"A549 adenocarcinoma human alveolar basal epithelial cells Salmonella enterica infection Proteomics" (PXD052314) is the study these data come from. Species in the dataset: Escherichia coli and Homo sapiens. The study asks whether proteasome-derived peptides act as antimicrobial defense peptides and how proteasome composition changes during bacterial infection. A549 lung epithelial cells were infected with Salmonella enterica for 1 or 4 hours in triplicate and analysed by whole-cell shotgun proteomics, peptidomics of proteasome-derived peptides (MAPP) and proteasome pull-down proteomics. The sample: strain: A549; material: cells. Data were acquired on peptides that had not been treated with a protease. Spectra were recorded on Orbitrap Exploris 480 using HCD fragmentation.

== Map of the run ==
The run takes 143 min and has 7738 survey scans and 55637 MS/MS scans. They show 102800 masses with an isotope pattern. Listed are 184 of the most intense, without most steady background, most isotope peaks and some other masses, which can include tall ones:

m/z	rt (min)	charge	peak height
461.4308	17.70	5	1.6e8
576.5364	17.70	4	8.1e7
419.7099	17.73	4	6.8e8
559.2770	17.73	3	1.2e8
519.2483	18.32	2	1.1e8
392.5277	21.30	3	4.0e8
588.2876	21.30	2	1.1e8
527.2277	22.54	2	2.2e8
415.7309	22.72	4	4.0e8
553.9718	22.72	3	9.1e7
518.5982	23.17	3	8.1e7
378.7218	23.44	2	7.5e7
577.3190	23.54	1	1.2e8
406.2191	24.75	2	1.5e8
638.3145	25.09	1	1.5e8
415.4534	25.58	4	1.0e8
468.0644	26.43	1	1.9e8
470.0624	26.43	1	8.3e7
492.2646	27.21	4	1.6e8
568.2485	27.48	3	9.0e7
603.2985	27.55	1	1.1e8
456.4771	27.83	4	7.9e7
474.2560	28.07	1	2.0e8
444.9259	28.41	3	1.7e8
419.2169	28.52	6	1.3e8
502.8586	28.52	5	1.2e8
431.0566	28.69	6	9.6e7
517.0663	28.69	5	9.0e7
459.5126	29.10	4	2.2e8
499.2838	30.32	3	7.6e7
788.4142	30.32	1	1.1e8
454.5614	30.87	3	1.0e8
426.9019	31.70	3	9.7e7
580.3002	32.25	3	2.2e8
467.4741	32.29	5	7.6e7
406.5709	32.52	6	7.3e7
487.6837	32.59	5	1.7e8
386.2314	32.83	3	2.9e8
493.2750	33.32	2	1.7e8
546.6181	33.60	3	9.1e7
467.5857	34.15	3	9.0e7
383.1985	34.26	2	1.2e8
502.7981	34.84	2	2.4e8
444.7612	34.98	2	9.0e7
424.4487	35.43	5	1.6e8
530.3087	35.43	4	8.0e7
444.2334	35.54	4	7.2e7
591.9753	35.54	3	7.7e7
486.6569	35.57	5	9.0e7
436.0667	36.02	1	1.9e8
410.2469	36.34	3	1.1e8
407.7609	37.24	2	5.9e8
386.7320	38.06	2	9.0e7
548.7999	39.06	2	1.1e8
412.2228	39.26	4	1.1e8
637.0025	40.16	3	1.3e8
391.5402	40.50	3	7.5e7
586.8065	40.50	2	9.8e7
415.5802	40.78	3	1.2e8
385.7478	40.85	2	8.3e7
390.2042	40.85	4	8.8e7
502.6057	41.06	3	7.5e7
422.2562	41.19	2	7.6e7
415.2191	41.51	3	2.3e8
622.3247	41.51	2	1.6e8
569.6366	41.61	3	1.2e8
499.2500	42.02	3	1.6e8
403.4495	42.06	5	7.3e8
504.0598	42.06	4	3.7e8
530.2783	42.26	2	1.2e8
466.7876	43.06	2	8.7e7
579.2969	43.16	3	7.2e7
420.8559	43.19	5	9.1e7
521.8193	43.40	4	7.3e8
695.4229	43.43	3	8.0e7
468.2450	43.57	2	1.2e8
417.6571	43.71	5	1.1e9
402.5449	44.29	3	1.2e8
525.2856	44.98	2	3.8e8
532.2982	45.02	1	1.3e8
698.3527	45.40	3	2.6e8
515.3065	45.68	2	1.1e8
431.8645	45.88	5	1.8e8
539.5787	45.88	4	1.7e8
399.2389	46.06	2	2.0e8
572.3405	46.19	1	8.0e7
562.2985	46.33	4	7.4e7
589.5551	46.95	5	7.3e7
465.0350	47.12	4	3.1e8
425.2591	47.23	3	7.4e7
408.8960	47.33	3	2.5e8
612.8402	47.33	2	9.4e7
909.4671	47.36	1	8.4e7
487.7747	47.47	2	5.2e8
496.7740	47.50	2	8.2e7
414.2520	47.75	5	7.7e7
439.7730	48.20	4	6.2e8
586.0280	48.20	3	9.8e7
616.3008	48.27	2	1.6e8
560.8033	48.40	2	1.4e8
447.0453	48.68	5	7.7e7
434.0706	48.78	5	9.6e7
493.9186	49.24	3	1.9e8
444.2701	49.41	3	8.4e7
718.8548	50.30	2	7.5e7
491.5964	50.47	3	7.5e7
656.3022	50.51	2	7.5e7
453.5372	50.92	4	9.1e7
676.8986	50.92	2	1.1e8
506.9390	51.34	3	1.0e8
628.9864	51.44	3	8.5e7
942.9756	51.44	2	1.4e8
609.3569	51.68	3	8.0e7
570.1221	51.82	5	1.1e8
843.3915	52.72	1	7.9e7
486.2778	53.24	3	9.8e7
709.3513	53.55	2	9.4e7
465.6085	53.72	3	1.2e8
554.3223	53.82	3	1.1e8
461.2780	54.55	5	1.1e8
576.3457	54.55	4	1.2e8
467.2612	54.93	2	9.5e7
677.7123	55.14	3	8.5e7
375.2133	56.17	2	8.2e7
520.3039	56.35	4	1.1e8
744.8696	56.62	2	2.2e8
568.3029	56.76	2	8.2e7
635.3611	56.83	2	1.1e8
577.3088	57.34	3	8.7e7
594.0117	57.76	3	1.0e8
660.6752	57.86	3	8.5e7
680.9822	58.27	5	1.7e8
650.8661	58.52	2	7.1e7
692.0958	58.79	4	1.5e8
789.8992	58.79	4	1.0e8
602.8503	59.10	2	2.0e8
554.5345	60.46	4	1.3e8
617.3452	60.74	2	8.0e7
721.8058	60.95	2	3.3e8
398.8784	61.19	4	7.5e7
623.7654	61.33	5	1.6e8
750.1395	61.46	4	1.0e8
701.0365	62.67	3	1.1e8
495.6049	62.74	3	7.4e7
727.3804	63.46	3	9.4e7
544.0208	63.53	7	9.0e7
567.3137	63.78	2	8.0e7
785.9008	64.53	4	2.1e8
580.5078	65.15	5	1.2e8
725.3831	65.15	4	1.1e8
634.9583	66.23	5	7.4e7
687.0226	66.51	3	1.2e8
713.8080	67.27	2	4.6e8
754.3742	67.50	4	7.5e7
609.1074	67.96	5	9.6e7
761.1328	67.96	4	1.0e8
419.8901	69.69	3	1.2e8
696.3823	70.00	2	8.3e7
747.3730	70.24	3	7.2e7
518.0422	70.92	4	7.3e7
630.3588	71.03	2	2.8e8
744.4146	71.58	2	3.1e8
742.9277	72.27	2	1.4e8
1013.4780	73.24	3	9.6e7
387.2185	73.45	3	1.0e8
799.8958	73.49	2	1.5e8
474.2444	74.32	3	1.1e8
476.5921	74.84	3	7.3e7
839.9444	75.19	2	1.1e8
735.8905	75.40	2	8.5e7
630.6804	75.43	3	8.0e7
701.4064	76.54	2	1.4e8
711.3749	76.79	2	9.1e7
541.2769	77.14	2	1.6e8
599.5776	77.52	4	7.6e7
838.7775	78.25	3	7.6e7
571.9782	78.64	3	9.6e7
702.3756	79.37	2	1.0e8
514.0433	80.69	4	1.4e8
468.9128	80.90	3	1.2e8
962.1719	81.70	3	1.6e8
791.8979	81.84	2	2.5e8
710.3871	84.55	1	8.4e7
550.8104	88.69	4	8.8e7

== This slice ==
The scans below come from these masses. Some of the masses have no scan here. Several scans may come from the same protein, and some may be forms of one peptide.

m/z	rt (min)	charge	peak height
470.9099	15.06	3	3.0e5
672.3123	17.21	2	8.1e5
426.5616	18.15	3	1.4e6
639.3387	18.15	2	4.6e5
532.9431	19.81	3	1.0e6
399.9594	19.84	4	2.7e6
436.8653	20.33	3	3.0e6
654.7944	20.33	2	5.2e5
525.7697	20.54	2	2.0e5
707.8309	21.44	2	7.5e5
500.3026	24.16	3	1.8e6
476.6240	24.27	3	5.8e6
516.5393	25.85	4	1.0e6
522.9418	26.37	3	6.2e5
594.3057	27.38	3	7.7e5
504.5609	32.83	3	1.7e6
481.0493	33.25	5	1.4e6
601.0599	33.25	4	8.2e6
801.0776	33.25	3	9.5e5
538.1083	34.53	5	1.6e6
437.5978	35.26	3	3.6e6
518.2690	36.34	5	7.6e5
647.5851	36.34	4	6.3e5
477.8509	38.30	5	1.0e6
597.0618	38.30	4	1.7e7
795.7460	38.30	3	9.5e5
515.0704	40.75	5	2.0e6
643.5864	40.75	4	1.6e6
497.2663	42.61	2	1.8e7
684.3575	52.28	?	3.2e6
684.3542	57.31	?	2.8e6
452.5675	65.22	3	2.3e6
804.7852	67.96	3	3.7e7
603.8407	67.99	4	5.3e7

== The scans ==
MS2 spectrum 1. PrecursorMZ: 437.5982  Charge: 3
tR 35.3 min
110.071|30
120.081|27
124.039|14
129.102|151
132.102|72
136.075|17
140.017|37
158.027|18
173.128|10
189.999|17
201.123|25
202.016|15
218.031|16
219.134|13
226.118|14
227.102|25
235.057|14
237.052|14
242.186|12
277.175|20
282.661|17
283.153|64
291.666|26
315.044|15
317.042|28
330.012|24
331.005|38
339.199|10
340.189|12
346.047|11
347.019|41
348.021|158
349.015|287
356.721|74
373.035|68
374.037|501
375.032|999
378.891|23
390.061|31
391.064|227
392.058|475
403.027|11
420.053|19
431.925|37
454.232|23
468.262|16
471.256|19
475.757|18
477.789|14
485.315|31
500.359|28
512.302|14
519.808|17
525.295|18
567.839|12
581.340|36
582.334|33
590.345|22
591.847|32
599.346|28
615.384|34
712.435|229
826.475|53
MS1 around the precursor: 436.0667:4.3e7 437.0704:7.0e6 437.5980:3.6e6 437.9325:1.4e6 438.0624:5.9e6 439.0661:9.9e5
Marked peaks: y1 +I = 132.10 | y4 +RVL = 500.36 | y5 +D = 615.38 | y6 +P = 712.44 | y6^2+ = 356.72 | y7 +N = 826.48 | y8^2+ +K = 477.79 | y10^2+ +DL = 591.85 | b4 = 485.32 | b5 +N = 599.35 | b10^2+ = 590.35 | b2-18 = 226.12 | b2-17 = 227.10 | b3-18 = 339.20 | b3-17 = 340.19 | b5-18 = 581.34 | b5-17^2+ = 291.67 | b8-17^2+ = 475.76 | b9-17^2+ = 525.30 | precursor-17^3+ = 431.93
Candidate peptides: {"KDLKNPDRVLI": "firm, 99%"}

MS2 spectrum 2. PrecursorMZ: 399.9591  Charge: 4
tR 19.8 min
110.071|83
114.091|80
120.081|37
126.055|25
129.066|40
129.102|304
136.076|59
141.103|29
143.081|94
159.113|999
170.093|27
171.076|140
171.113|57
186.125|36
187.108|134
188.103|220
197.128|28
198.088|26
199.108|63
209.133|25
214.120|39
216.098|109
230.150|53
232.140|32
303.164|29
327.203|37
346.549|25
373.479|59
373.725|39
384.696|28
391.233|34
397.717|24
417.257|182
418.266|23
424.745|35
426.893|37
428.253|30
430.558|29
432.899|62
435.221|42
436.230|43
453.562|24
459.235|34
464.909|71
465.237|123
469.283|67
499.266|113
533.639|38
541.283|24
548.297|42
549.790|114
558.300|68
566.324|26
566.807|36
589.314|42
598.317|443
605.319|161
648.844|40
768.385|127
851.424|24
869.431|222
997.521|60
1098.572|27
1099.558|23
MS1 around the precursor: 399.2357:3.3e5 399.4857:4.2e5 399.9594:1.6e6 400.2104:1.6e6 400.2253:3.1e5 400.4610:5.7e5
Marked peaks: y2 +GR = 232.14 | y4 +GK = 417.26 | y4^2+ = 209.13 | y5 +M = 548.30 | y6 +G = 605.32 | y6^2+ = 303.16 | y7 +Y = 768.39 | y7^2+ = 384.70 | y8 +T = 869.43 | y8^2+ = 435.22 | y9 +K = 997.52 | y9^2+ = 499.27 | y10 +T = 1098.57 | y10^2+ = 549.79 | y11^2+ +P = 598.32 | y12^2+ +T = 648.84 | y12^3+ = 432.90 | b2 +SV = 187.11 | y8-18 = 851.42 | y10-17^2+ = 541.28 | y11-18^2+ = 589.31 | a2 = 159.11 | TP-28 internal = 171.11 | GK internal = 186.13 | NT-28 internal = 188.10 | NT-18 internal = 198.09 | TP internal = 199.11 | VN internal = 214.12 | NT internal = 216.10 | TK internal = 230.15 | PTK internal = 327.20 | TPTK internal = 428.25 | imm(Y) = 136.08
Candidate peptides: {"SVNTPTKTYGMGKGR": "firm, 99%"}

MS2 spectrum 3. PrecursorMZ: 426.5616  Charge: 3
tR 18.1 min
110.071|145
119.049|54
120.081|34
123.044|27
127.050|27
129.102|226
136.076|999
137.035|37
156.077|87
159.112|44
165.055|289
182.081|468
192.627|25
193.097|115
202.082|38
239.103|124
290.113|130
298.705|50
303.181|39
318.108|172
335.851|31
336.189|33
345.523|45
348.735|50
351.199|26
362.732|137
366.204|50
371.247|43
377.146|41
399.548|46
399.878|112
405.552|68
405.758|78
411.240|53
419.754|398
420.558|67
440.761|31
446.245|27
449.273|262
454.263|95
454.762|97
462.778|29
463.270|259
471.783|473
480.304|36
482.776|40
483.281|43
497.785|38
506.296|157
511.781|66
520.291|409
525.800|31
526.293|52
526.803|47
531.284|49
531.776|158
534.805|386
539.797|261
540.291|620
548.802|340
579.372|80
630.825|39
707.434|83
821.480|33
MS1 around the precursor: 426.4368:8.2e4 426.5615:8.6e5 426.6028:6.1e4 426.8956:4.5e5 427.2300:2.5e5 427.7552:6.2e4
Marked peaks: y1 +Y = 182.08 | y2 +G = 239.10 | b3^2+ +ARR = 192.63 | b5^2+ +IV = 298.71 | b6^2+ +Q = 362.73 | b7^2+ +N = 419.75 | b8^2+ +S = 463.27 | b9^2+ +N = 520.29 | b10^2+ +G = 548.80 | b4-17 = 480.30 | b5-17 = 579.37 | b6-17 = 707.43 | b7-17 = 821.48 | b7-17^2+ = 411.24 | b8-18^2+ = 454.26 | b9-17^2+ = 511.78 | b10-18^2+ = 539.80 | b10-17^2+ = 540.29 | precursor-18^3+ = 420.56 | NS internal = 202.08 | imm(Y) = 136.08 | b8-18^2+ iso1 = 454.76
Candidate peptides: {"ARRIVQNSNGY": "firm, 99%"}

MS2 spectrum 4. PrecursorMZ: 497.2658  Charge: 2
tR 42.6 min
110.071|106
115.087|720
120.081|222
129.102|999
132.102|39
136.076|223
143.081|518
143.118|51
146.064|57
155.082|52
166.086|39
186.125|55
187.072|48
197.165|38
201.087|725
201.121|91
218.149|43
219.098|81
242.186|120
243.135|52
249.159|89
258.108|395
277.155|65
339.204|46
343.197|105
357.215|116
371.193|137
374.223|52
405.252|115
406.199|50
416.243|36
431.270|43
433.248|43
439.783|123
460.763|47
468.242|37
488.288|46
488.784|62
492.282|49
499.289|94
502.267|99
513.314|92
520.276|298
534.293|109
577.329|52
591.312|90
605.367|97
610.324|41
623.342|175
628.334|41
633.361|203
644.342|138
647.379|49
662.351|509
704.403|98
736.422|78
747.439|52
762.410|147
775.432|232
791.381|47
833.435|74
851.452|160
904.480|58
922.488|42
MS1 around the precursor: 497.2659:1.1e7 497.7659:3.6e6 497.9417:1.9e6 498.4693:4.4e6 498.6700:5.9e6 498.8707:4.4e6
Marked peaks: y2 +EA = 219.10 | y5 +KYI = 623.34 | y6 +L = 736.42 | y7 +D = 851.45 | y8 +A = 922.49 | b2 +AA = 143.08 | b3 +D = 258.11 | b4 +L = 371.19 | b5 +K = 499.29 | b6 +Y = 662.35 | b7 +I = 775.43 | b8 +E = 904.48 | y2-18 = 201.09 | y7-18 = 833.44 | b6-18 = 644.34 | a2 = 115.09 | a4 = 343.20 | a7 = 747.44 | AD internal = 187.07 | LK internal = 242.19 | IE internal = 243.14 | YI-28 internal = 249.16 | YI internal = 277.16 | DLK internal = 357.22 | LKY internal = 405.25 | YIE internal = 406.20 | DLKY internal = 520.28 | KYIE internal = 534.29 | imm(Y) = 136.08
Candidate peptides: {"AADLKYIEA": "firm, 99%"}

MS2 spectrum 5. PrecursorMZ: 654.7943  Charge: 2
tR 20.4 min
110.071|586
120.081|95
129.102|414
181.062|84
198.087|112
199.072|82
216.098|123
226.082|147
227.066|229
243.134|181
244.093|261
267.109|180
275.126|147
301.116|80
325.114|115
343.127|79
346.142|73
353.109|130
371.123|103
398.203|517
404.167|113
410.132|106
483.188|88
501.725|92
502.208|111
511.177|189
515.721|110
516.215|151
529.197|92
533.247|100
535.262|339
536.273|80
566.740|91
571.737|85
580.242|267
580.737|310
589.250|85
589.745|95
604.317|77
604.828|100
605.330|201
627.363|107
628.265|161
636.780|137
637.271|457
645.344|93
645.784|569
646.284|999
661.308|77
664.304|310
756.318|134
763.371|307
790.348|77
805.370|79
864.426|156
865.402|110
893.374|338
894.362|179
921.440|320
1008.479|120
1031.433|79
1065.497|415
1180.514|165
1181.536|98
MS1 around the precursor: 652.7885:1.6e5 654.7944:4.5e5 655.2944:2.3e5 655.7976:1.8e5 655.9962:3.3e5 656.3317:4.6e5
Marked peaks: y3 +HEL = 398.20 | y4 +H = 535.26 | y5 +E = 664.30 | y6 +V = 763.37 | y7 +T = 864.43 | y8 +G = 921.44 | y9 +S = 1008.48 | y10 +G = 1065.50 | y10^2+ = 533.25 | y11 +D = 1180.51 | b2 +QD = 244.09 | b3 +G = 301.12 | b11^2+ = 589.25 | y2-18 = 243.13 | b2-18 = 226.08 | b2-17 = 227.07 | b4-17 = 371.12 | b6-17 = 529.20 | b7-17 = 628.27 | b8-18 = 756.32 | b9-18 = 893.37 | b9-17 = 894.36 | b10-17 = 1031.43 | b10-18^2+ = 515.72 | b10-17^2+ = 516.22 | b11-18^2+ = 580.24 | b11-17^2+ = 580.74 | a2 = 216.10 | precursor-18^2+ = 645.78 | precursor-17^2+ = 646.28 | EH internal = 267.11 | HH internal = 275.13 | EHH internal = 404.17 | imm(H) = 110.07
Candidate peptides: {"QDGSGTVEHHEL": "firm, 99%"}

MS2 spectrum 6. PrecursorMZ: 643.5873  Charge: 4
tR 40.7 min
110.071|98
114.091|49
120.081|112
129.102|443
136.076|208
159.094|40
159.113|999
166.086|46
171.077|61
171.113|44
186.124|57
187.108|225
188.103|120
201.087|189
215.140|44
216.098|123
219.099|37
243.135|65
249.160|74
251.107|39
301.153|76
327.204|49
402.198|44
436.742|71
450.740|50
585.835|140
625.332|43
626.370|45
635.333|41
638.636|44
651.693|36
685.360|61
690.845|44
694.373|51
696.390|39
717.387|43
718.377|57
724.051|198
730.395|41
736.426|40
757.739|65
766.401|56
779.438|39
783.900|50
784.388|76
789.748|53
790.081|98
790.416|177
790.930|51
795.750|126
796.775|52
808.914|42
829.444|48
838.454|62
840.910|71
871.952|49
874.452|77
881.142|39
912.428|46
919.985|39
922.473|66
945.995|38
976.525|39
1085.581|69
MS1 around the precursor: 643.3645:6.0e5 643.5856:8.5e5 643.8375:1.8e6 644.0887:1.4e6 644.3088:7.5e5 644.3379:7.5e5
Compared with scan 2, the neutral mass is about 974.51 Da heavier. The peaks in common include that scan's b2. Shifted by that mass, divided by the ion's charge: scan 2's y4^2+ to 696.39 (y13^2+ here), y6^2+ to 790.42 (y15^2+ here), y7^2+ to 871.95 (y16^2+ here), y11^2+ to 1085.58 (y20^2+ here), y12^3+ to 757.74 (y21^3+ here).
Marked peaks: y2 +EA = 219.10 | y6 = 736.43 | y13^2+ = 696.39 | y15^2+ +GM = 790.42 | y16^2+ +Y = 871.95 | y20^2+ = 1085.58 | y20^3+ = 724.05 | y21^3+ +T = 757.74 | y22^3+ +N = 795.75 | b2 +SV = 187.11 | b3 +N = 301.15 | b4 +T = 402.20 | b8 = 829.44 | y2-18 = 201.09 | a2 = 159.11 | GK internal = 186.12 | NT-28 internal = 188.10 | IE-28 internal = 215.14 | NT internal = 216.10 | IE internal = 243.14 | PTK internal = 327.20 | imm(Y) = 136.08
Candidate peptides: {"SVNTPTKTYGMGKGRAADLKYIEA": "good, 90%"}

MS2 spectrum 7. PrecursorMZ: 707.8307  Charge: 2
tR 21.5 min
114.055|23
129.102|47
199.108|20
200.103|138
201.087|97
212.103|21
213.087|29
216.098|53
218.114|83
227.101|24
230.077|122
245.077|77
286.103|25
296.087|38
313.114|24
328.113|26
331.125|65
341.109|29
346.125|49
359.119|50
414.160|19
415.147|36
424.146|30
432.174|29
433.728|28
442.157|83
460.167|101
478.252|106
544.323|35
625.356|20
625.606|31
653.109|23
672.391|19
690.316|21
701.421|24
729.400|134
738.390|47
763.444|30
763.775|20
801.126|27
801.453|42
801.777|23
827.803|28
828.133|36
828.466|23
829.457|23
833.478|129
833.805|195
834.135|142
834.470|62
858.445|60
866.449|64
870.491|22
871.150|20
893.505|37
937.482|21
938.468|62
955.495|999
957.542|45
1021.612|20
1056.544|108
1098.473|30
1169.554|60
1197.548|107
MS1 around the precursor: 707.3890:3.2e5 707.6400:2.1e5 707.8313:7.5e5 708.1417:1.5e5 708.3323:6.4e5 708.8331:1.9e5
Marked peaks: y2 +QA = 218.11 | y5 +RAV = 544.32 | y7 +GQ = 729.40 | y8 +E = 858.45 | y9 +P = 955.50 | y9^2+ = 478.25 | y10 +T = 1056.54 | b3 +GGD = 230.08 | b4 +E = 359.12 | b5 +T = 460.17 | b11 = 1098.47 | b12 +V = 1197.55 | y2-18 = 200.10 | y2-17 = 201.09 | y9-18 = 937.48 | y9-17 = 938.47 | b4-18 = 341.11 | b5-18 = 442.16 | a4 = 331.13 | a5 = 432.17 | a12 = 1169.55 | TP internal = 199.11 | PE internal = 227.10 | DE internal = 245.08 | DET-18 internal = 328.11 | DET internal = 346.13
Candidate peptides: {"GGDETPEGQRAVQA": "firm, 99%"}

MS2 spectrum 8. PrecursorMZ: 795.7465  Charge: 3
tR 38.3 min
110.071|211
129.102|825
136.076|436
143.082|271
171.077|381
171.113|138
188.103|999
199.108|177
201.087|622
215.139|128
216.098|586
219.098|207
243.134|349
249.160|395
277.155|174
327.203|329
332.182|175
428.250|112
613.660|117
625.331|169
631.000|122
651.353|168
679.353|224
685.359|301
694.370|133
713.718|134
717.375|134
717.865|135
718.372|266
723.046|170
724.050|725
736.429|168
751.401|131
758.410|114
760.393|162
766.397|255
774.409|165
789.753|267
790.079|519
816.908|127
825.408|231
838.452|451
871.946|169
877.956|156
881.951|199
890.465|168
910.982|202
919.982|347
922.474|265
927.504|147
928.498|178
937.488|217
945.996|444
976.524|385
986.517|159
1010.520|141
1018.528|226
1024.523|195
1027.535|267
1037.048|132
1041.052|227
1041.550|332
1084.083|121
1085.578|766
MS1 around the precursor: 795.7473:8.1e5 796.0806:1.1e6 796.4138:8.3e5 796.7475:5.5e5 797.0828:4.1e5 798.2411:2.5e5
Relative to scan 6, this peptide measures about 186.10 Da lighter. Shared peaks include that scan's y2, y6, y16^2+, y20^2+ and y20^3+. Shifted by that mass: that scan's b4 to 216.10 (b2 here).
Marked peaks: y2 +EA = 219.10 | y3 +I = 332.18 | y6 +LKY = 736.43 | y8 +AD = 922.47 | y16^2+ = 871.95 | y18^2+ +KT = 986.52 | y19^2+ +T = 1037.05 | y20^2+ +P = 1085.58 | y20^3+ = 724.05 | b2 +NT = 216.10 | b16^2+ = 825.41 | b17^2+ +L = 881.95 | b18^2+ +K = 946.00 | b19^2+ +Y = 1027.54 | b20^2+ +I = 1084.08 | y2-18 = 201.09 | b6-18 = 625.33 | b16-17^2+ = 816.91 | b18-17^2+ = 937.49 | b19-18^2+ = 1018.53 | a2 = 188.10 | precursor-18^3+ = 789.75 | precursor-17^3+ = 790.08 | AA internal = 143.08 | TP-28 internal = 171.11 | TP internal = 199.11 | IE-28 internal = 215.14 | IE internal = 243.13 | YI-28 internal = 249.16 | YI internal = 277.16 | PTK internal = 327.20 | TPTK internal = 428.25 | imm(Y) = 136.08
Candidate peptides: {"NTPTKTYGMGKGRAADLKYIEA": "good, 90%"}

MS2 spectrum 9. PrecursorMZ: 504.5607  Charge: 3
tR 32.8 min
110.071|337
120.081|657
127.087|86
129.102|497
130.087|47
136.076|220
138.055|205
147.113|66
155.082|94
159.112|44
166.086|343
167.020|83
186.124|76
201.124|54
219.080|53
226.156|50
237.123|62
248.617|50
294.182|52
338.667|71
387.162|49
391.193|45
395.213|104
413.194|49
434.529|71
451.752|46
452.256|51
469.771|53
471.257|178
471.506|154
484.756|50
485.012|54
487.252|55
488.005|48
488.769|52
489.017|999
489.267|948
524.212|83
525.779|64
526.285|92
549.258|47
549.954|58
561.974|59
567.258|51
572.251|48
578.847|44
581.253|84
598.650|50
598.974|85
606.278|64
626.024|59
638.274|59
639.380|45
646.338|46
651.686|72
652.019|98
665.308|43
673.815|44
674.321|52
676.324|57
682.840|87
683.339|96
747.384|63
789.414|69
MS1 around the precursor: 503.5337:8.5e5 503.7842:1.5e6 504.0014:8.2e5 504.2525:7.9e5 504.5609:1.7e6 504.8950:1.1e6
Marked peaks: y1 +F = 166.09 | y2 +A = 237.12 | b3 +DRD = 387.16 | b4 +H = 524.21 | b10^2+ = 581.25 | b11^2+ +N = 638.27 | b10-18^2+ = 572.25 | imm(H) = 110.07 | imm(F) = 120.08
Candidate peptides: {"DRDHTGKM[Oxidation]GFNAF": "good, 90%"}

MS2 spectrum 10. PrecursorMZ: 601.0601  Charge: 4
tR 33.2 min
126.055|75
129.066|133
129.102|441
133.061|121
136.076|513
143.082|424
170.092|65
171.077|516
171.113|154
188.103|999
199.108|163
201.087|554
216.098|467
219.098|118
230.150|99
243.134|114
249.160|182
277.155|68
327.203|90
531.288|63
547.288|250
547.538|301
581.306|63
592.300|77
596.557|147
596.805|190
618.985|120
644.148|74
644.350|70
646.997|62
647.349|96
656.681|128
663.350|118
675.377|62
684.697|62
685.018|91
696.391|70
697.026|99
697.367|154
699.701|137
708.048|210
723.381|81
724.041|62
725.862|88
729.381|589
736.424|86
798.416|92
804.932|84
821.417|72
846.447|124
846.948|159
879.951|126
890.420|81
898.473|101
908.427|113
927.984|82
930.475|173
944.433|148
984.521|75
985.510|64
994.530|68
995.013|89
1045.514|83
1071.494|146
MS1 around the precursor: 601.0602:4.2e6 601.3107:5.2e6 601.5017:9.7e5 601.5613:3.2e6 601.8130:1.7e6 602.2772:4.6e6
Against scan 8, this peptide measures about 15.99 Da heavier. Recurring here: that scan's b2, y2 and y6. Shifted by that mass, divided by the ion's charge: scan 8's y16^2+ to 879.95, y18^2+ to 994.53, y20^3+ to 729.38.
Marked peaks: y2 +EA = 219.10 | y6 = 736.42 | y13^2+ = 696.39 | y15^2+ +GM[Oxidation] = 798.42 | y16^2+ +Y = 879.95 | y17^2+ +T = 930.48 | y18^2+ +K = 994.53 | y18^3+ = 663.35 | y19^3+ +T = 697.03 | y20^3+ +P = 729.38 | y20^4+ = 547.29 | b2 +NT = 216.10 | y2-18 = 201.09 | y17-64^2+ = 898.47 | y18-18^2+ = 985.51 | a2 = 188.10 | precursor-18^4+ = 596.56 | precursor-17^4+ = 596.81 | AA internal = 143.08 | TP-28 internal = 171.11 | TP internal = 199.11 | TK internal = 230.15 | IE internal = 243.13 | YI-28 internal = 249.16 | YI internal = 277.16 | PTK internal = 327.20 | imm(Y) = 136.08 | y20^4+ iso1 = 547.54 | y19^3+ iso1 = 697.37
Candidate peptides: {"NTPTKTYGM[Oxidation]GKGRAADLKYIEA": "good, 90%"}

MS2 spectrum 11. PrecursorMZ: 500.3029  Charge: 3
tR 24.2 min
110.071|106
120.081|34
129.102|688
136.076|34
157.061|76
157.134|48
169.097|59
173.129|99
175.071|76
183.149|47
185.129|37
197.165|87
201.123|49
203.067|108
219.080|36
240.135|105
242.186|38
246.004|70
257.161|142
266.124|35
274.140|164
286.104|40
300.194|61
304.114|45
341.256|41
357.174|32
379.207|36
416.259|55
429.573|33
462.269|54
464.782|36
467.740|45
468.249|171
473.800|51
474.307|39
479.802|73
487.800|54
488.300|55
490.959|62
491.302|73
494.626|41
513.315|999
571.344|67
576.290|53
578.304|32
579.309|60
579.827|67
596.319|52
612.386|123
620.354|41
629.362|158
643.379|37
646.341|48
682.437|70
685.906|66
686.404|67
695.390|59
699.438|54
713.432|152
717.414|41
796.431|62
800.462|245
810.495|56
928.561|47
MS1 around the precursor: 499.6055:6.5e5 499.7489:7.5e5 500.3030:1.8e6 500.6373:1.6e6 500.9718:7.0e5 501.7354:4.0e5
Marked peaks: y4 = 416.26 | y5 +P = 513.32 | y5^2+ = 257.16 | y6 +V = 612.39 | y7 +T = 713.43 | y8 +S = 800.46 | y9 +K = 928.56 | y9^2+ = 464.78 | y11^2+ +TE = 579.83 | y12^2+ +V = 629.36 | y13^2+ +I = 685.91 | b2 +KI = 242.19 | b3 +V = 341.26 | b5 +TE = 571.34 | b6 +K = 699.44 | y12-18^2+ = 620.35 | precursor-17^3+ = 494.63 | VT-28 internal = 173.13 | VT internal = 201.12 | y13^2+ iso1 = 686.40
Candidate peptides: {"KIVTEKSTVPVRAA": "firm, 99%"}

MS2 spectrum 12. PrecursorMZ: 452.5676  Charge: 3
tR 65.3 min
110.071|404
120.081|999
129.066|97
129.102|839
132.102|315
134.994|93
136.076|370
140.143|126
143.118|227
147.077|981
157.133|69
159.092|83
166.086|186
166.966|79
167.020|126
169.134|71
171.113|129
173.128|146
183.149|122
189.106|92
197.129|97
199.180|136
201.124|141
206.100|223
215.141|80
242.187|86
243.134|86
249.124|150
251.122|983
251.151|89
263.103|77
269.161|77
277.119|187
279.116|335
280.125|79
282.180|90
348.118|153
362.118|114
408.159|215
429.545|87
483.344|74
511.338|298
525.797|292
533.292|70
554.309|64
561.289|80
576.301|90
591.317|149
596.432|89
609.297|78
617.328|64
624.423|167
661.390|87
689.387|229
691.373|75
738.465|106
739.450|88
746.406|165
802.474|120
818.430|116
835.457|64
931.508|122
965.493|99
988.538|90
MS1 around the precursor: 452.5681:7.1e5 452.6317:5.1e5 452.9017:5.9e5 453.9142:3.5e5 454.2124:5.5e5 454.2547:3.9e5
Marked peaks: y2 +GA = 147.08 | y8 = 835.46 | b2 +MF = 279.12 | b3 +E = 408.16 | y2-18 = 129.07 | y8-17 = 818.43 | y9-17 = 931.51 | a2 = 251.12 | imm(F) = 120.08
Candidate peptides: {"MFEIKKICCIGA": "good, 90%"}

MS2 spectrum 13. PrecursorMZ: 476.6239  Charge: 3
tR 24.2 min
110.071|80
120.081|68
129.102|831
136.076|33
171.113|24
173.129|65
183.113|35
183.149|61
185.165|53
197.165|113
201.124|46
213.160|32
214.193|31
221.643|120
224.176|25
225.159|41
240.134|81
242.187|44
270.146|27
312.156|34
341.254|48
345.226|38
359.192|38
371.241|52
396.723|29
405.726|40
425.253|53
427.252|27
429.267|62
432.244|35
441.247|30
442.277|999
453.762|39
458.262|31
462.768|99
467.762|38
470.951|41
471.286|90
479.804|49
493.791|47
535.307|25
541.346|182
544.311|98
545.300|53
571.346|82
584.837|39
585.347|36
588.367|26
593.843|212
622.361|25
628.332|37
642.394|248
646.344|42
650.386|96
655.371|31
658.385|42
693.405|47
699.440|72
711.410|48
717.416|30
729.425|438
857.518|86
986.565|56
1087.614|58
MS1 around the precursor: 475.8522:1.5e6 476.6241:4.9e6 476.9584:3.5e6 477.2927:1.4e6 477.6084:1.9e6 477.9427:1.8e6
Relative to scan 11, the neutral mass is about 71.04 Da lighter. Shared peaks include that scan's b2, b3, b5 and b6. Moved by the same mass, divided by the ion's charge: scan 11's y4 to 345.23 (y3 here), y5 to 442.28 (y4 here), y5^2+ to 221.64 (y4^2+ here), y6 to 541.35 (y5 here), y7 to 642.39 (y6 here).
Marked peaks: y3 +VRA = 345.23 | y4 +P = 442.28 | y4^2+ = 221.64 | y5 +V = 541.35 | y6 +T = 642.39 | y7 +S = 729.43 | y8 +K = 857.52 | y8^2+ = 429.27 | y9 +E = 986.57 | y10 +T = 1087.61 | y10^2+ = 544.31 | y11^2+ +V = 593.84 | y12^2+ +I = 650.39 | b2 +KI = 242.19 | b3 +V = 341.25 | b5 +TE = 571.35 | b6 +K = 699.44 | y4-17 = 425.25 | y7-18 = 711.41 | y10-18^2+ = 535.31 | y11-18^2+ = 584.84 | b2-18 = 224.18 | b2-17 = 225.16 | a2 = 214.19 | precursor-17^3+ = 470.95 | VT-28 internal = 173.13 | VT-18 internal = 183.11 | IV-28 internal = 185.17 | VT internal = 201.12 | IV internal = 213.16 | TEK internal = 359.19 | VTEK internal = 458.26
Candidate peptides: {"KIVTEKSTVPVRA": "firm, 99%"}

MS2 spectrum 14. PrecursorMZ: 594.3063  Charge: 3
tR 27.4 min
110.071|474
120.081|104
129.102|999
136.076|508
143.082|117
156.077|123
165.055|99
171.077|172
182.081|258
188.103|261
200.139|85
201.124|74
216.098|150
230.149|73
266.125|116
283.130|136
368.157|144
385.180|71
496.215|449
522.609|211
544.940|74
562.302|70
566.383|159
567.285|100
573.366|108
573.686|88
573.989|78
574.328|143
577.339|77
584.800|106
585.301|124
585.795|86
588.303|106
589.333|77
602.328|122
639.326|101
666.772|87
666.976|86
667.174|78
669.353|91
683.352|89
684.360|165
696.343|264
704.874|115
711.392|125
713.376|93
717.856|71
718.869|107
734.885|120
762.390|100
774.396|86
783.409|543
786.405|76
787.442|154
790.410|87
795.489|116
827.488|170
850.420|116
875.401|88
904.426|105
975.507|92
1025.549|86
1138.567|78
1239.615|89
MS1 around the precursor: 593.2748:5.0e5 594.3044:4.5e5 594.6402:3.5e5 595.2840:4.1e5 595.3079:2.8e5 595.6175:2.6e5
Compared with scan 8, this peptide measures about 604.32 Da lighter. Recurring here: that scan's b2. Moved by the same mass, divided by the ion's charge: scan 8's y18^2+ to 684.36 (y13^2+ here), y19^2+ to 734.89 (y14^2+ here), y20^2+ to 783.41 (y15^2+ here), y20^3+ to 522.61 (y15^3+ here).
Marked peaks: y6 = 602.33 | y8 +GK = 787.44 | y10 +GM = 975.51 | y11 +Y = 1138.57 | y12 +T = 1239.62 | y13^2+ +K = 684.36 | y14^2+ +T = 734.89 | y15^2+ +P = 783.41 | y15^3+ = 522.61 | b2 +NT = 216.10 | y6-17 = 585.30 | a2 = 188.10 | precursor-18^3+ = 588.30 | imm(Y) = 136.08
Candidate peptides: {"NTPTKTYGMGKGRAADL": "firm, 99%"}

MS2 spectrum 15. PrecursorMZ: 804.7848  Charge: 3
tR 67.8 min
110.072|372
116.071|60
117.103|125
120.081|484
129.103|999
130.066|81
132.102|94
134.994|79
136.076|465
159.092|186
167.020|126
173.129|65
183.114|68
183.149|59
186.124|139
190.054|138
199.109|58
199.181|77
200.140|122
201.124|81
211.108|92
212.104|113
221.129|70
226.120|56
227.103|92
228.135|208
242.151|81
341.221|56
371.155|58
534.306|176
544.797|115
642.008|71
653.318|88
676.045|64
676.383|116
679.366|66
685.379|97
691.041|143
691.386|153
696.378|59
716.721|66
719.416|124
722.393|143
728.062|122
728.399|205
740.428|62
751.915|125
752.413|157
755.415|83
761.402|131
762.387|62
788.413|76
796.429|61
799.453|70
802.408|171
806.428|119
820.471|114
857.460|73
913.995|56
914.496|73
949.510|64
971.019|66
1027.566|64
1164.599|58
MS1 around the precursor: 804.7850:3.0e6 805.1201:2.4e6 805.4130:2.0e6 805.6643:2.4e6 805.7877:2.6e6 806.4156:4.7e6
Marked peaks: y1 +L = 132.10 | b9^2+ = 544.80 | b13^2+ = 751.92 | b15^2+ +PN = 857.46 | b16^2+ +L = 914.00 | b17^2+ +N = 971.02 | b18^2+ +L = 1027.57 | y3-18 = 341.22 | b6-17 = 696.38 | imm(F) = 120.08 | b13^2+ iso1 = 752.41 | b16^2+ iso1 = 914.50
Candidate peptides: {"AESIRRIFDANTKPNLNLQVL": "good, 90%"}

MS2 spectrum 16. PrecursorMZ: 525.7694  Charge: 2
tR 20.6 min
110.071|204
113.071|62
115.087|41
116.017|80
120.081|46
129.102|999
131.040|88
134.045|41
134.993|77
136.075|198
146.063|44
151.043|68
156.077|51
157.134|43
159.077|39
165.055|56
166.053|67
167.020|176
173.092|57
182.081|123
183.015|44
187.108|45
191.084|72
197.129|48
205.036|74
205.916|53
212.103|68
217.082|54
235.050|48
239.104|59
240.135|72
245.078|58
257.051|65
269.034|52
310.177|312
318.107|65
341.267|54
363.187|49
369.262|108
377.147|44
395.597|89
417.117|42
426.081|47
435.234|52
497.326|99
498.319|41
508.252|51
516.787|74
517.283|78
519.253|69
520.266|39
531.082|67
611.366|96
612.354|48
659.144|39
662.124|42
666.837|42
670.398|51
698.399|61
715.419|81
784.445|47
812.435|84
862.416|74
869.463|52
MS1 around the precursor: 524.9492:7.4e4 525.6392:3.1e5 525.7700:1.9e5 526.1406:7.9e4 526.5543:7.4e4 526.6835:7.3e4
Against scan 3, this peptide measures about 227.14 Da lighter. The peaks in common include scan 3's y1 and y2. Moved by the same mass, divided by the ion's charge: scan 3's b10^2+ to 435.23 (b8^2+ here).
Marked peaks: y1 +Y = 182.08 | y2 +G = 239.10 | b3 +RIV = 369.26 | b4 +Q = 497.33 | b5 +N = 611.37 | b6 +S = 698.40 | b7 +N = 812.44 | b8 +G = 869.46 | b8^2+ = 435.23 | a3 = 341.27 | a6 = 670.40 | a7 = 784.45 | imm(Y) = 136.08
Candidate peptides: {"RIVQNSNGY": "firm, 99%"}

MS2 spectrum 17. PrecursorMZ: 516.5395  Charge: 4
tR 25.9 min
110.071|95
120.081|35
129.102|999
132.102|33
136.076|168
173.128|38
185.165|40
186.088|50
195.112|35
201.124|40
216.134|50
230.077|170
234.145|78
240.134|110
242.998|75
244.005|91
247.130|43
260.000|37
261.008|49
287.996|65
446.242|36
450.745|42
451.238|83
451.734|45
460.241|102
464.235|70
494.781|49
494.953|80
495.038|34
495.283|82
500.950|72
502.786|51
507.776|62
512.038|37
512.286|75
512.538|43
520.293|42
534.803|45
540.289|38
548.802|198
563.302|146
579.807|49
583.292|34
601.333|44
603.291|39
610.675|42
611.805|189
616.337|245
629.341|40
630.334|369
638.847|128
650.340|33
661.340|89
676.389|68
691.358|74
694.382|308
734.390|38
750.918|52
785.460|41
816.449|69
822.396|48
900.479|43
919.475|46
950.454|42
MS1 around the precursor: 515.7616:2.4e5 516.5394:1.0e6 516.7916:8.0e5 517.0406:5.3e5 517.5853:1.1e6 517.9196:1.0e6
Marked peaks: y2 +KS = 234.15 | y4 +TE = 464.24 | y5 +V = 563.30 | y6 +I = 676.39 | b9^2+ = 520.29 | b10^2+ +G = 548.80 | b11^2+ +Y = 630.33 | b12^2+ +K = 694.38 | b13^2+ +I = 750.92 | b13^3+ = 500.95 | b16^3+ +VTE = 610.68 | y2-18 = 216.13 | y12-18^2+ = 661.34 | b10-17^2+ = 540.29 | precursor-18^4+ = 512.04 | precursor-17^4+ = 512.29 | imm(Y) = 136.08 | precursor-17^4+ iso1 = 512.54
Candidate peptides: {"ARRIVQNSNGYKIVTEKS": "good, 90%"}

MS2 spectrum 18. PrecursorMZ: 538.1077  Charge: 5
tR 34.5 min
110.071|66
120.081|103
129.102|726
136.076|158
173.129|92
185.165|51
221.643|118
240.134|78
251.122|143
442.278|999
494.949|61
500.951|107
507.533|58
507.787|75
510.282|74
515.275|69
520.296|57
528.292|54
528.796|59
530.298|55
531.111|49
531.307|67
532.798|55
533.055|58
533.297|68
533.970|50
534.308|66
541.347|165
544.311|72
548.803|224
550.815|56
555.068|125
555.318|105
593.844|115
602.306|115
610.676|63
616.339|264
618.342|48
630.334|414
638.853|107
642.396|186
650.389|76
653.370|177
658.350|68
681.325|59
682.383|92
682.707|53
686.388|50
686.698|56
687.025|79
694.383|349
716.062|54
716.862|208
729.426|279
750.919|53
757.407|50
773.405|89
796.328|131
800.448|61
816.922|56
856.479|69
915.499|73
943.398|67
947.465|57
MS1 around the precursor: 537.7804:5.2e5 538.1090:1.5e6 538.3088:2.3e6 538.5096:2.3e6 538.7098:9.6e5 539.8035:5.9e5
Relative to scan 17, the neutral mass is about 623.37 Da heavier. Recurring here: scan 17's b9^2+, b10^2+, b11^2+, b12^2+, b13^2+, b13^3+ and b16^3+.
Marked peaks: y4 = 442.28 | y4^2+ = 221.64 | y5 +V = 541.35 | y6 +T = 642.40 | y7 +S = 729.43 | y10^2+ +TEK = 544.31 | y11^2+ +V = 593.84 | y12^2+ +I = 650.39 | b9^2+ = 520.30 | b10^2+ +G = 548.80 | b11^2+ +Y = 630.33 | b12^2+ +K = 694.38 | b13^2+ +I = 750.92 | b13^3+ = 500.95 | b14^2+ +V = 800.45 | b14^3+ = 533.97 | b16^2+ +TE = 915.50 | b16^3+ = 610.68 | b17^3+ +K = 653.37 | b18^3+ +S = 682.38 | b19^3+ +T = 716.06 | imm(Y) = 136.08 | b14^3+ iso1 = 534.31
Candidate peptides: {"ARRIVQNSNGYKIVTEKSTVPVRA": "good, 90%"}

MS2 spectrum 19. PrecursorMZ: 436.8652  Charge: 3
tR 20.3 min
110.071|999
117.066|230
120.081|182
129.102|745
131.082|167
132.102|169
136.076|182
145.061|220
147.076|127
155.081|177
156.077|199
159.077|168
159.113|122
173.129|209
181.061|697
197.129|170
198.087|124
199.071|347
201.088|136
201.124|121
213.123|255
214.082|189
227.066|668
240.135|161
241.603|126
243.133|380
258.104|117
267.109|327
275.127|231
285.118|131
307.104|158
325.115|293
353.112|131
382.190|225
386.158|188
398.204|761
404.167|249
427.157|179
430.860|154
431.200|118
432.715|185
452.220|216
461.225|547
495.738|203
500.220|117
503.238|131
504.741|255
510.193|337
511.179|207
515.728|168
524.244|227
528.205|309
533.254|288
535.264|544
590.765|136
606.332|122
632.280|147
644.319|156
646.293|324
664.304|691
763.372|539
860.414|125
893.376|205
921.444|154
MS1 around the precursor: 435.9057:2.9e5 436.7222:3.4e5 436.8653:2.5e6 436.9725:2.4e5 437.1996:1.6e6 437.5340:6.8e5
Same neutral mass as scan 5, in a different charge state and at about the same time. The peaks in common include scan 5's y3, y4, y5, y6, y8 and y10^2+.
Marked peaks: y1 +L = 132.10 | y3 +HE = 398.20 | y4 +H = 535.26 | y5 +E = 664.30 | y6 +V = 763.37 | y6^2+ = 382.19 | y7^2+ +T = 432.72 | y8 +G = 921.44 | y8^2+ = 461.23 | y9^2+ +S = 504.74 | y10^2+ +G = 533.25 | y11^2+ +D = 590.77 | y2-18 = 243.13 | y5-18 = 646.29 | y8-18^2+ = 452.22 | y9-18^2+ = 495.74 | y10-18^2+ = 524.24 | b2-17 = 227.07 | b5-18 = 427.16 | b6-18 = 528.21 | b9-18 = 893.38 | precursor-18^3+ = 430.86 | GS-28 internal = 117.07 | GT-28 internal = 131.08 | GS internal = 145.06 | GT internal = 159.08 | TV-28 internal = 173.13 | TV internal = 201.12 | EH internal = 267.11 | HH internal = 275.13 | EHH-18 internal = 386.16 | EHH internal = 404.17 | VEHH internal = 503.24 | imm(H) = 110.07
Candidate peptides: {"QDGSGTVEHHEL": "firm, 99%"}

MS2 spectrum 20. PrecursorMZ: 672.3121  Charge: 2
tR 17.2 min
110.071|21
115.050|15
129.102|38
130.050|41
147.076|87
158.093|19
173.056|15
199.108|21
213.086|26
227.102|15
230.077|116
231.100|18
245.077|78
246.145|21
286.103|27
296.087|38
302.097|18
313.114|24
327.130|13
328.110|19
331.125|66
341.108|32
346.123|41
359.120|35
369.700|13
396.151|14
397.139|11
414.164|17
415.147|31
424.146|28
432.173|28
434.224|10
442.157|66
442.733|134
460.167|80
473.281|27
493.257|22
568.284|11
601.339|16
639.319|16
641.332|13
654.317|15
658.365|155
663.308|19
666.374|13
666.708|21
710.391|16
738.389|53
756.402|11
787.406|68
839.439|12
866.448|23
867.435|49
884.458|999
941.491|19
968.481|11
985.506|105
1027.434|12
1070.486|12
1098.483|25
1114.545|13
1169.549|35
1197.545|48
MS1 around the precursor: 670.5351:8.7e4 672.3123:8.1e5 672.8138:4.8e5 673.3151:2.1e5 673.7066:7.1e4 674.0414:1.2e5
Relative to scan 7, this peptide measures about 71.04 Da lighter. The peaks in common include scan 7's b3, b4, b5, b11 and b12. Moved by the same mass: that scan's y2 to 147.08 (y1 here), y5 to 473.28 (y4 here), y7 to 658.37 (y6 here), y8 to 787.41 (y7 here), y9 to 884.46 (y8 here).
Marked peaks: y1 +Q = 147.08 | y2 +V = 246.15 | y4 +RA = 473.28 | y5 +Q = 601.34 | y6 +G = 658.37 | y7 +E = 787.41 | y8 +P = 884.46 | y8^2+ = 442.73 | y9 +T = 985.51 | y9^2+ = 493.26 | y10 +E = 1114.55 | b2 +GG = 115.05 | b3 +D = 230.08 | b4 +E = 359.12 | b5 +T = 460.17 | b10 = 1027.43 | b11 +A = 1098.48 | b12 +V = 1197.55 | y1-17 = 130.05 | y6-17 = 641.33 | y8-18 = 866.45 | y8-17 = 867.44 | y8-17^2+ = 434.22 | y9-17 = 968.48 | b4-18 = 341.11 | b5-18 = 442.16 | a4 = 331.13 | a5 = 432.17 | a11 = 1070.49 | a12 = 1169.55 | precursor-18^2+ = 663.31 | GD internal = 173.06 | TP internal = 199.11 | PE internal = 227.10 | DE internal = 245.08 | GDE internal = 302.10 | DET internal = 346.12 | PEGQR internal = 568.28 | PEGQRA internal = 639.32
Candidate peptides: {"GGDETPEGQRAVQ": "firm, 99%"}

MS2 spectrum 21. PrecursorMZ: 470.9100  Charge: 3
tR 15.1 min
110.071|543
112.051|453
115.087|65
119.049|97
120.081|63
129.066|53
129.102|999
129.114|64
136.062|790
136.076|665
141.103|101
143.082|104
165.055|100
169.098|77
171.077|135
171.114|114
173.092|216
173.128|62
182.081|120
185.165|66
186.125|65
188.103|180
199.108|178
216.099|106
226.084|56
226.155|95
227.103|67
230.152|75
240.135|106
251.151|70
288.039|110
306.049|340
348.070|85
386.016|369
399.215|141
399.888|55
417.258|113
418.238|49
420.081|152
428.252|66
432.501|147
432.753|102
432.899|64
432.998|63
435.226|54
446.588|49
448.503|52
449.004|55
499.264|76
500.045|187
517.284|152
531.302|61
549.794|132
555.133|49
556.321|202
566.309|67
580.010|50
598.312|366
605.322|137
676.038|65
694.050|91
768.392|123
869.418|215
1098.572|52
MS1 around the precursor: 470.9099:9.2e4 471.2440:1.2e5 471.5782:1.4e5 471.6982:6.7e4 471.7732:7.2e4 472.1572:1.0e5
Against scan 2, the neutral mass is about 186.10 Da lighter. Shared peaks include that scan's y7, y8, y8^2+, y9^2+, y10, y10^2+, y11^2+ and y12^3+.
Marked peaks: y4 = 417.26 | y6 +GM = 605.32 | y7 +Y = 768.39 | y8 +T = 869.42 | y8^2+ = 435.23 | y9^2+ +K = 499.26 | y10 +T = 1098.57 | y10^2+ = 549.79 | y11^2+ +P = 598.31 | y11^3+ = 399.22 | y12^3+ +T = 432.90 | b2 +NT = 216.10 | a2 = 188.10 | TPTK internal = 428.25 | imm(R) = 129.11 | imm(Y) = 136.08
Candidate peptides: {"NTPTKTYGMGKGR": "firm, 99%"}

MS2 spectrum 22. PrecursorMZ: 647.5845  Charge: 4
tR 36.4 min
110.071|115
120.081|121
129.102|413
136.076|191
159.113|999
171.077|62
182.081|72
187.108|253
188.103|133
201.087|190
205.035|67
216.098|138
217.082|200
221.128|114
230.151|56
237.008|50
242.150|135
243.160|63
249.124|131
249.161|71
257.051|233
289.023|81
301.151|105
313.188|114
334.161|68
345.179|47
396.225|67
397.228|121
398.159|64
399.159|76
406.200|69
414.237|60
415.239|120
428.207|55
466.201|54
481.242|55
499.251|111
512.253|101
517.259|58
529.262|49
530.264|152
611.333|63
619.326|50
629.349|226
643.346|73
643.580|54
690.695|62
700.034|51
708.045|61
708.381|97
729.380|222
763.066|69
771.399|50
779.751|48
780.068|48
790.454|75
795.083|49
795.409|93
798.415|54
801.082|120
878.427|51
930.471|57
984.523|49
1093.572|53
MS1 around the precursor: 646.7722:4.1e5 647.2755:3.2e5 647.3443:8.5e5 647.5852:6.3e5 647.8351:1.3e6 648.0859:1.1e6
Compared with scan 6, this peptide measures about 15.99 Da heavier. Shared peaks include that scan's b2 and b3. Shifted by that mass, divided by the ion's charge: scan 6's y15^2+ to 798.42, y20^2+ to 1093.57, y20^3+ to 729.38, y21^3+ to 763.07, y22^3+ to 801.08.
Marked peaks: y15^2+ = 798.42 | y17^2+ +TY = 930.47 | y20^2+ +PTK = 1093.57 | y20^3+ = 729.38 | y21^3+ +T = 763.07 | y22^3+ +N = 801.08 | b2 +SV = 187.11 | b3 +N = 301.15 | b5 +TP = 499.25 | y2-18 = 201.09 | b5-18 = 481.24 | a2 = 159.11 | YIE internal = 406.20 | imm(Y) = 136.08
Candidate peptides: {"SVNTPTKTYGM[Oxidation]GKGRAADLKYIEA": "good, 90%"}

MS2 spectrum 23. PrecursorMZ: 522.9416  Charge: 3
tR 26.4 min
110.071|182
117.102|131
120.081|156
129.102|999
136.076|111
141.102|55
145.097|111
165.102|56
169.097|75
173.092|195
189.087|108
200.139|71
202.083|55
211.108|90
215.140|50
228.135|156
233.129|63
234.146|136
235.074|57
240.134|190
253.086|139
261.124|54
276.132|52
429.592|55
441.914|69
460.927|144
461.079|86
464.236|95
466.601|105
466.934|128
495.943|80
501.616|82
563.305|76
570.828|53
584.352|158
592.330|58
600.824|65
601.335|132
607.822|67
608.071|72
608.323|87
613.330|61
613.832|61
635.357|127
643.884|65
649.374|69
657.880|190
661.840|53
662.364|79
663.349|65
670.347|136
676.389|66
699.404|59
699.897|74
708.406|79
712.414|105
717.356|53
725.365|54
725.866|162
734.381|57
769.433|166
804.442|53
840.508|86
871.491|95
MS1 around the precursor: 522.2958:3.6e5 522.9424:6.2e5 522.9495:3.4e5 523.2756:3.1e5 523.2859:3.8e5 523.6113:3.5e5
Against scan 17, this peptide measures about 496.33 Da lighter. Shared peaks include that scan's y2, y4, y5 and y6.
Marked peaks: y2 +KS = 234.15 | y4 +TE = 464.24 | y5 +V = 563.31 | y6 +I = 676.39 | y11^2+ = 613.33 | y12^2+ +N = 670.35 | y13^2+ +Q = 734.38 | b2 +VQ = 228.14 | y3-18^2+ = 173.09 | y12-17^2+ = 661.84 | y13-18^2+ = 725.37 | y13-17^2+ = 725.87 | b2-17 = 211.11 | a2 = 200.14 | imm(Y) = 136.08 | y11^2+ iso1 = 613.83
Candidate peptides: {"VQNSNGYKIVTEKS": "firm, 99%"}

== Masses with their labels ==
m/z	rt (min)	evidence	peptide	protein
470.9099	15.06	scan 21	NTPTKTYGMGKGR	UGDH
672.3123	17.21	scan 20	GGDETPEGQRAVQ	UGDH
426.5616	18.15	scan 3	ARRIVQNSNGY	UGDH
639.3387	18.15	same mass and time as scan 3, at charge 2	ARRIVQNSNGY	UGDH
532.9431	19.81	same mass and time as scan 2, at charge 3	SVNTPTKTYGMGKGR	UGDH
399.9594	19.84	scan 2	SVNTPTKTYGMGKGR	UGDH
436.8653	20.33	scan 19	QDGSGTVEHHEL	GCA
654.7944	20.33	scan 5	QDGSGTVEHHEL	GCA
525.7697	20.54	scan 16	RIVQNSNGY	UGDH
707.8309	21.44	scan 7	GGDETPEGQRAVQA	UGDH
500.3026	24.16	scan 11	KIVTEKSTVPVRAA	UGDH
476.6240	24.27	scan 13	KIVTEKSTVPVRA	UGDH
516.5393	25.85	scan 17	ARRIVQNSNGYKIVTEKS	UGDH
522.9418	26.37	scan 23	VQNSNGYKIVTEKS	UGDH
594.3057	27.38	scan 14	NTPTKTYGMGKGRAADL	UGDH
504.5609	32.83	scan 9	DRDHTGKM[Oxidation]GFNAF	GCA
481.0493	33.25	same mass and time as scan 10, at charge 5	NTPTKTYGM[Oxidation]GKGRAADLKYIEA	UGDH
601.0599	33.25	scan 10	NTPTKTYGM[Oxidation]GKGRAADLKYIEA	UGDH
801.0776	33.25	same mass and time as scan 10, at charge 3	NTPTKTYGM[Oxidation]GKGRAADLKYIEA	UGDH
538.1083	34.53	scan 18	ARRIVQNSNGYKIVTEKSTVPVRA	UGDH
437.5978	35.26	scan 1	KDLKNPDRVLI	UGDH
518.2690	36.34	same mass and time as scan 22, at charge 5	SVNTPTKTYGM[Oxidation]GKGRAADLKYIEA	UGDH
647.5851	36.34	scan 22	SVNTPTKTYGM[Oxidation]GKGRAADLKYIEA	UGDH
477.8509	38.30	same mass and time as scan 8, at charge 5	NTPTKTYGMGKGRAADLKYIEA	UGDH
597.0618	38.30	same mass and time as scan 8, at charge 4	NTPTKTYGMGKGRAADLKYIEA	UGDH
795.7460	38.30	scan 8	NTPTKTYGMGKGRAADLKYIEA	UGDH
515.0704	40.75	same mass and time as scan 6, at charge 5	SVNTPTKTYGMGKGRAADLKYIEA	UGDH
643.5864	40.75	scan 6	SVNTPTKTYGMGKGRAADLKYIEA	UGDH
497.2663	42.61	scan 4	AADLKYIEA	UGDH
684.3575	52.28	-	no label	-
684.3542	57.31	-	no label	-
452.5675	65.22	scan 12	MFEIKKICCIGA	UGDH
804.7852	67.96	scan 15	AESIRRIFDANTKPNLNLQVL	UGDH
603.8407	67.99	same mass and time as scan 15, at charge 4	AESIRRIFDANTKPNLNLQVL	UGDH

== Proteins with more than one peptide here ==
- Scans 1, 2, 3, 4, 6, 7, 8, 10, 11, 12, 13, 14, 15, 16, 17, 18, 20, 21, 22 and 23: 18 peptides of UDP-glucose 6-dehydrogenase (UGDH, O60701). These scans cover residues 1-12, 88-111, 113-157 and 170-194 of its 494 residues.
- Scans 5, 9 and 19: 2 peptides of Grancalcin (GCA, P28676). These scans cover residues 102-114 and 133-144 of its 217 residues.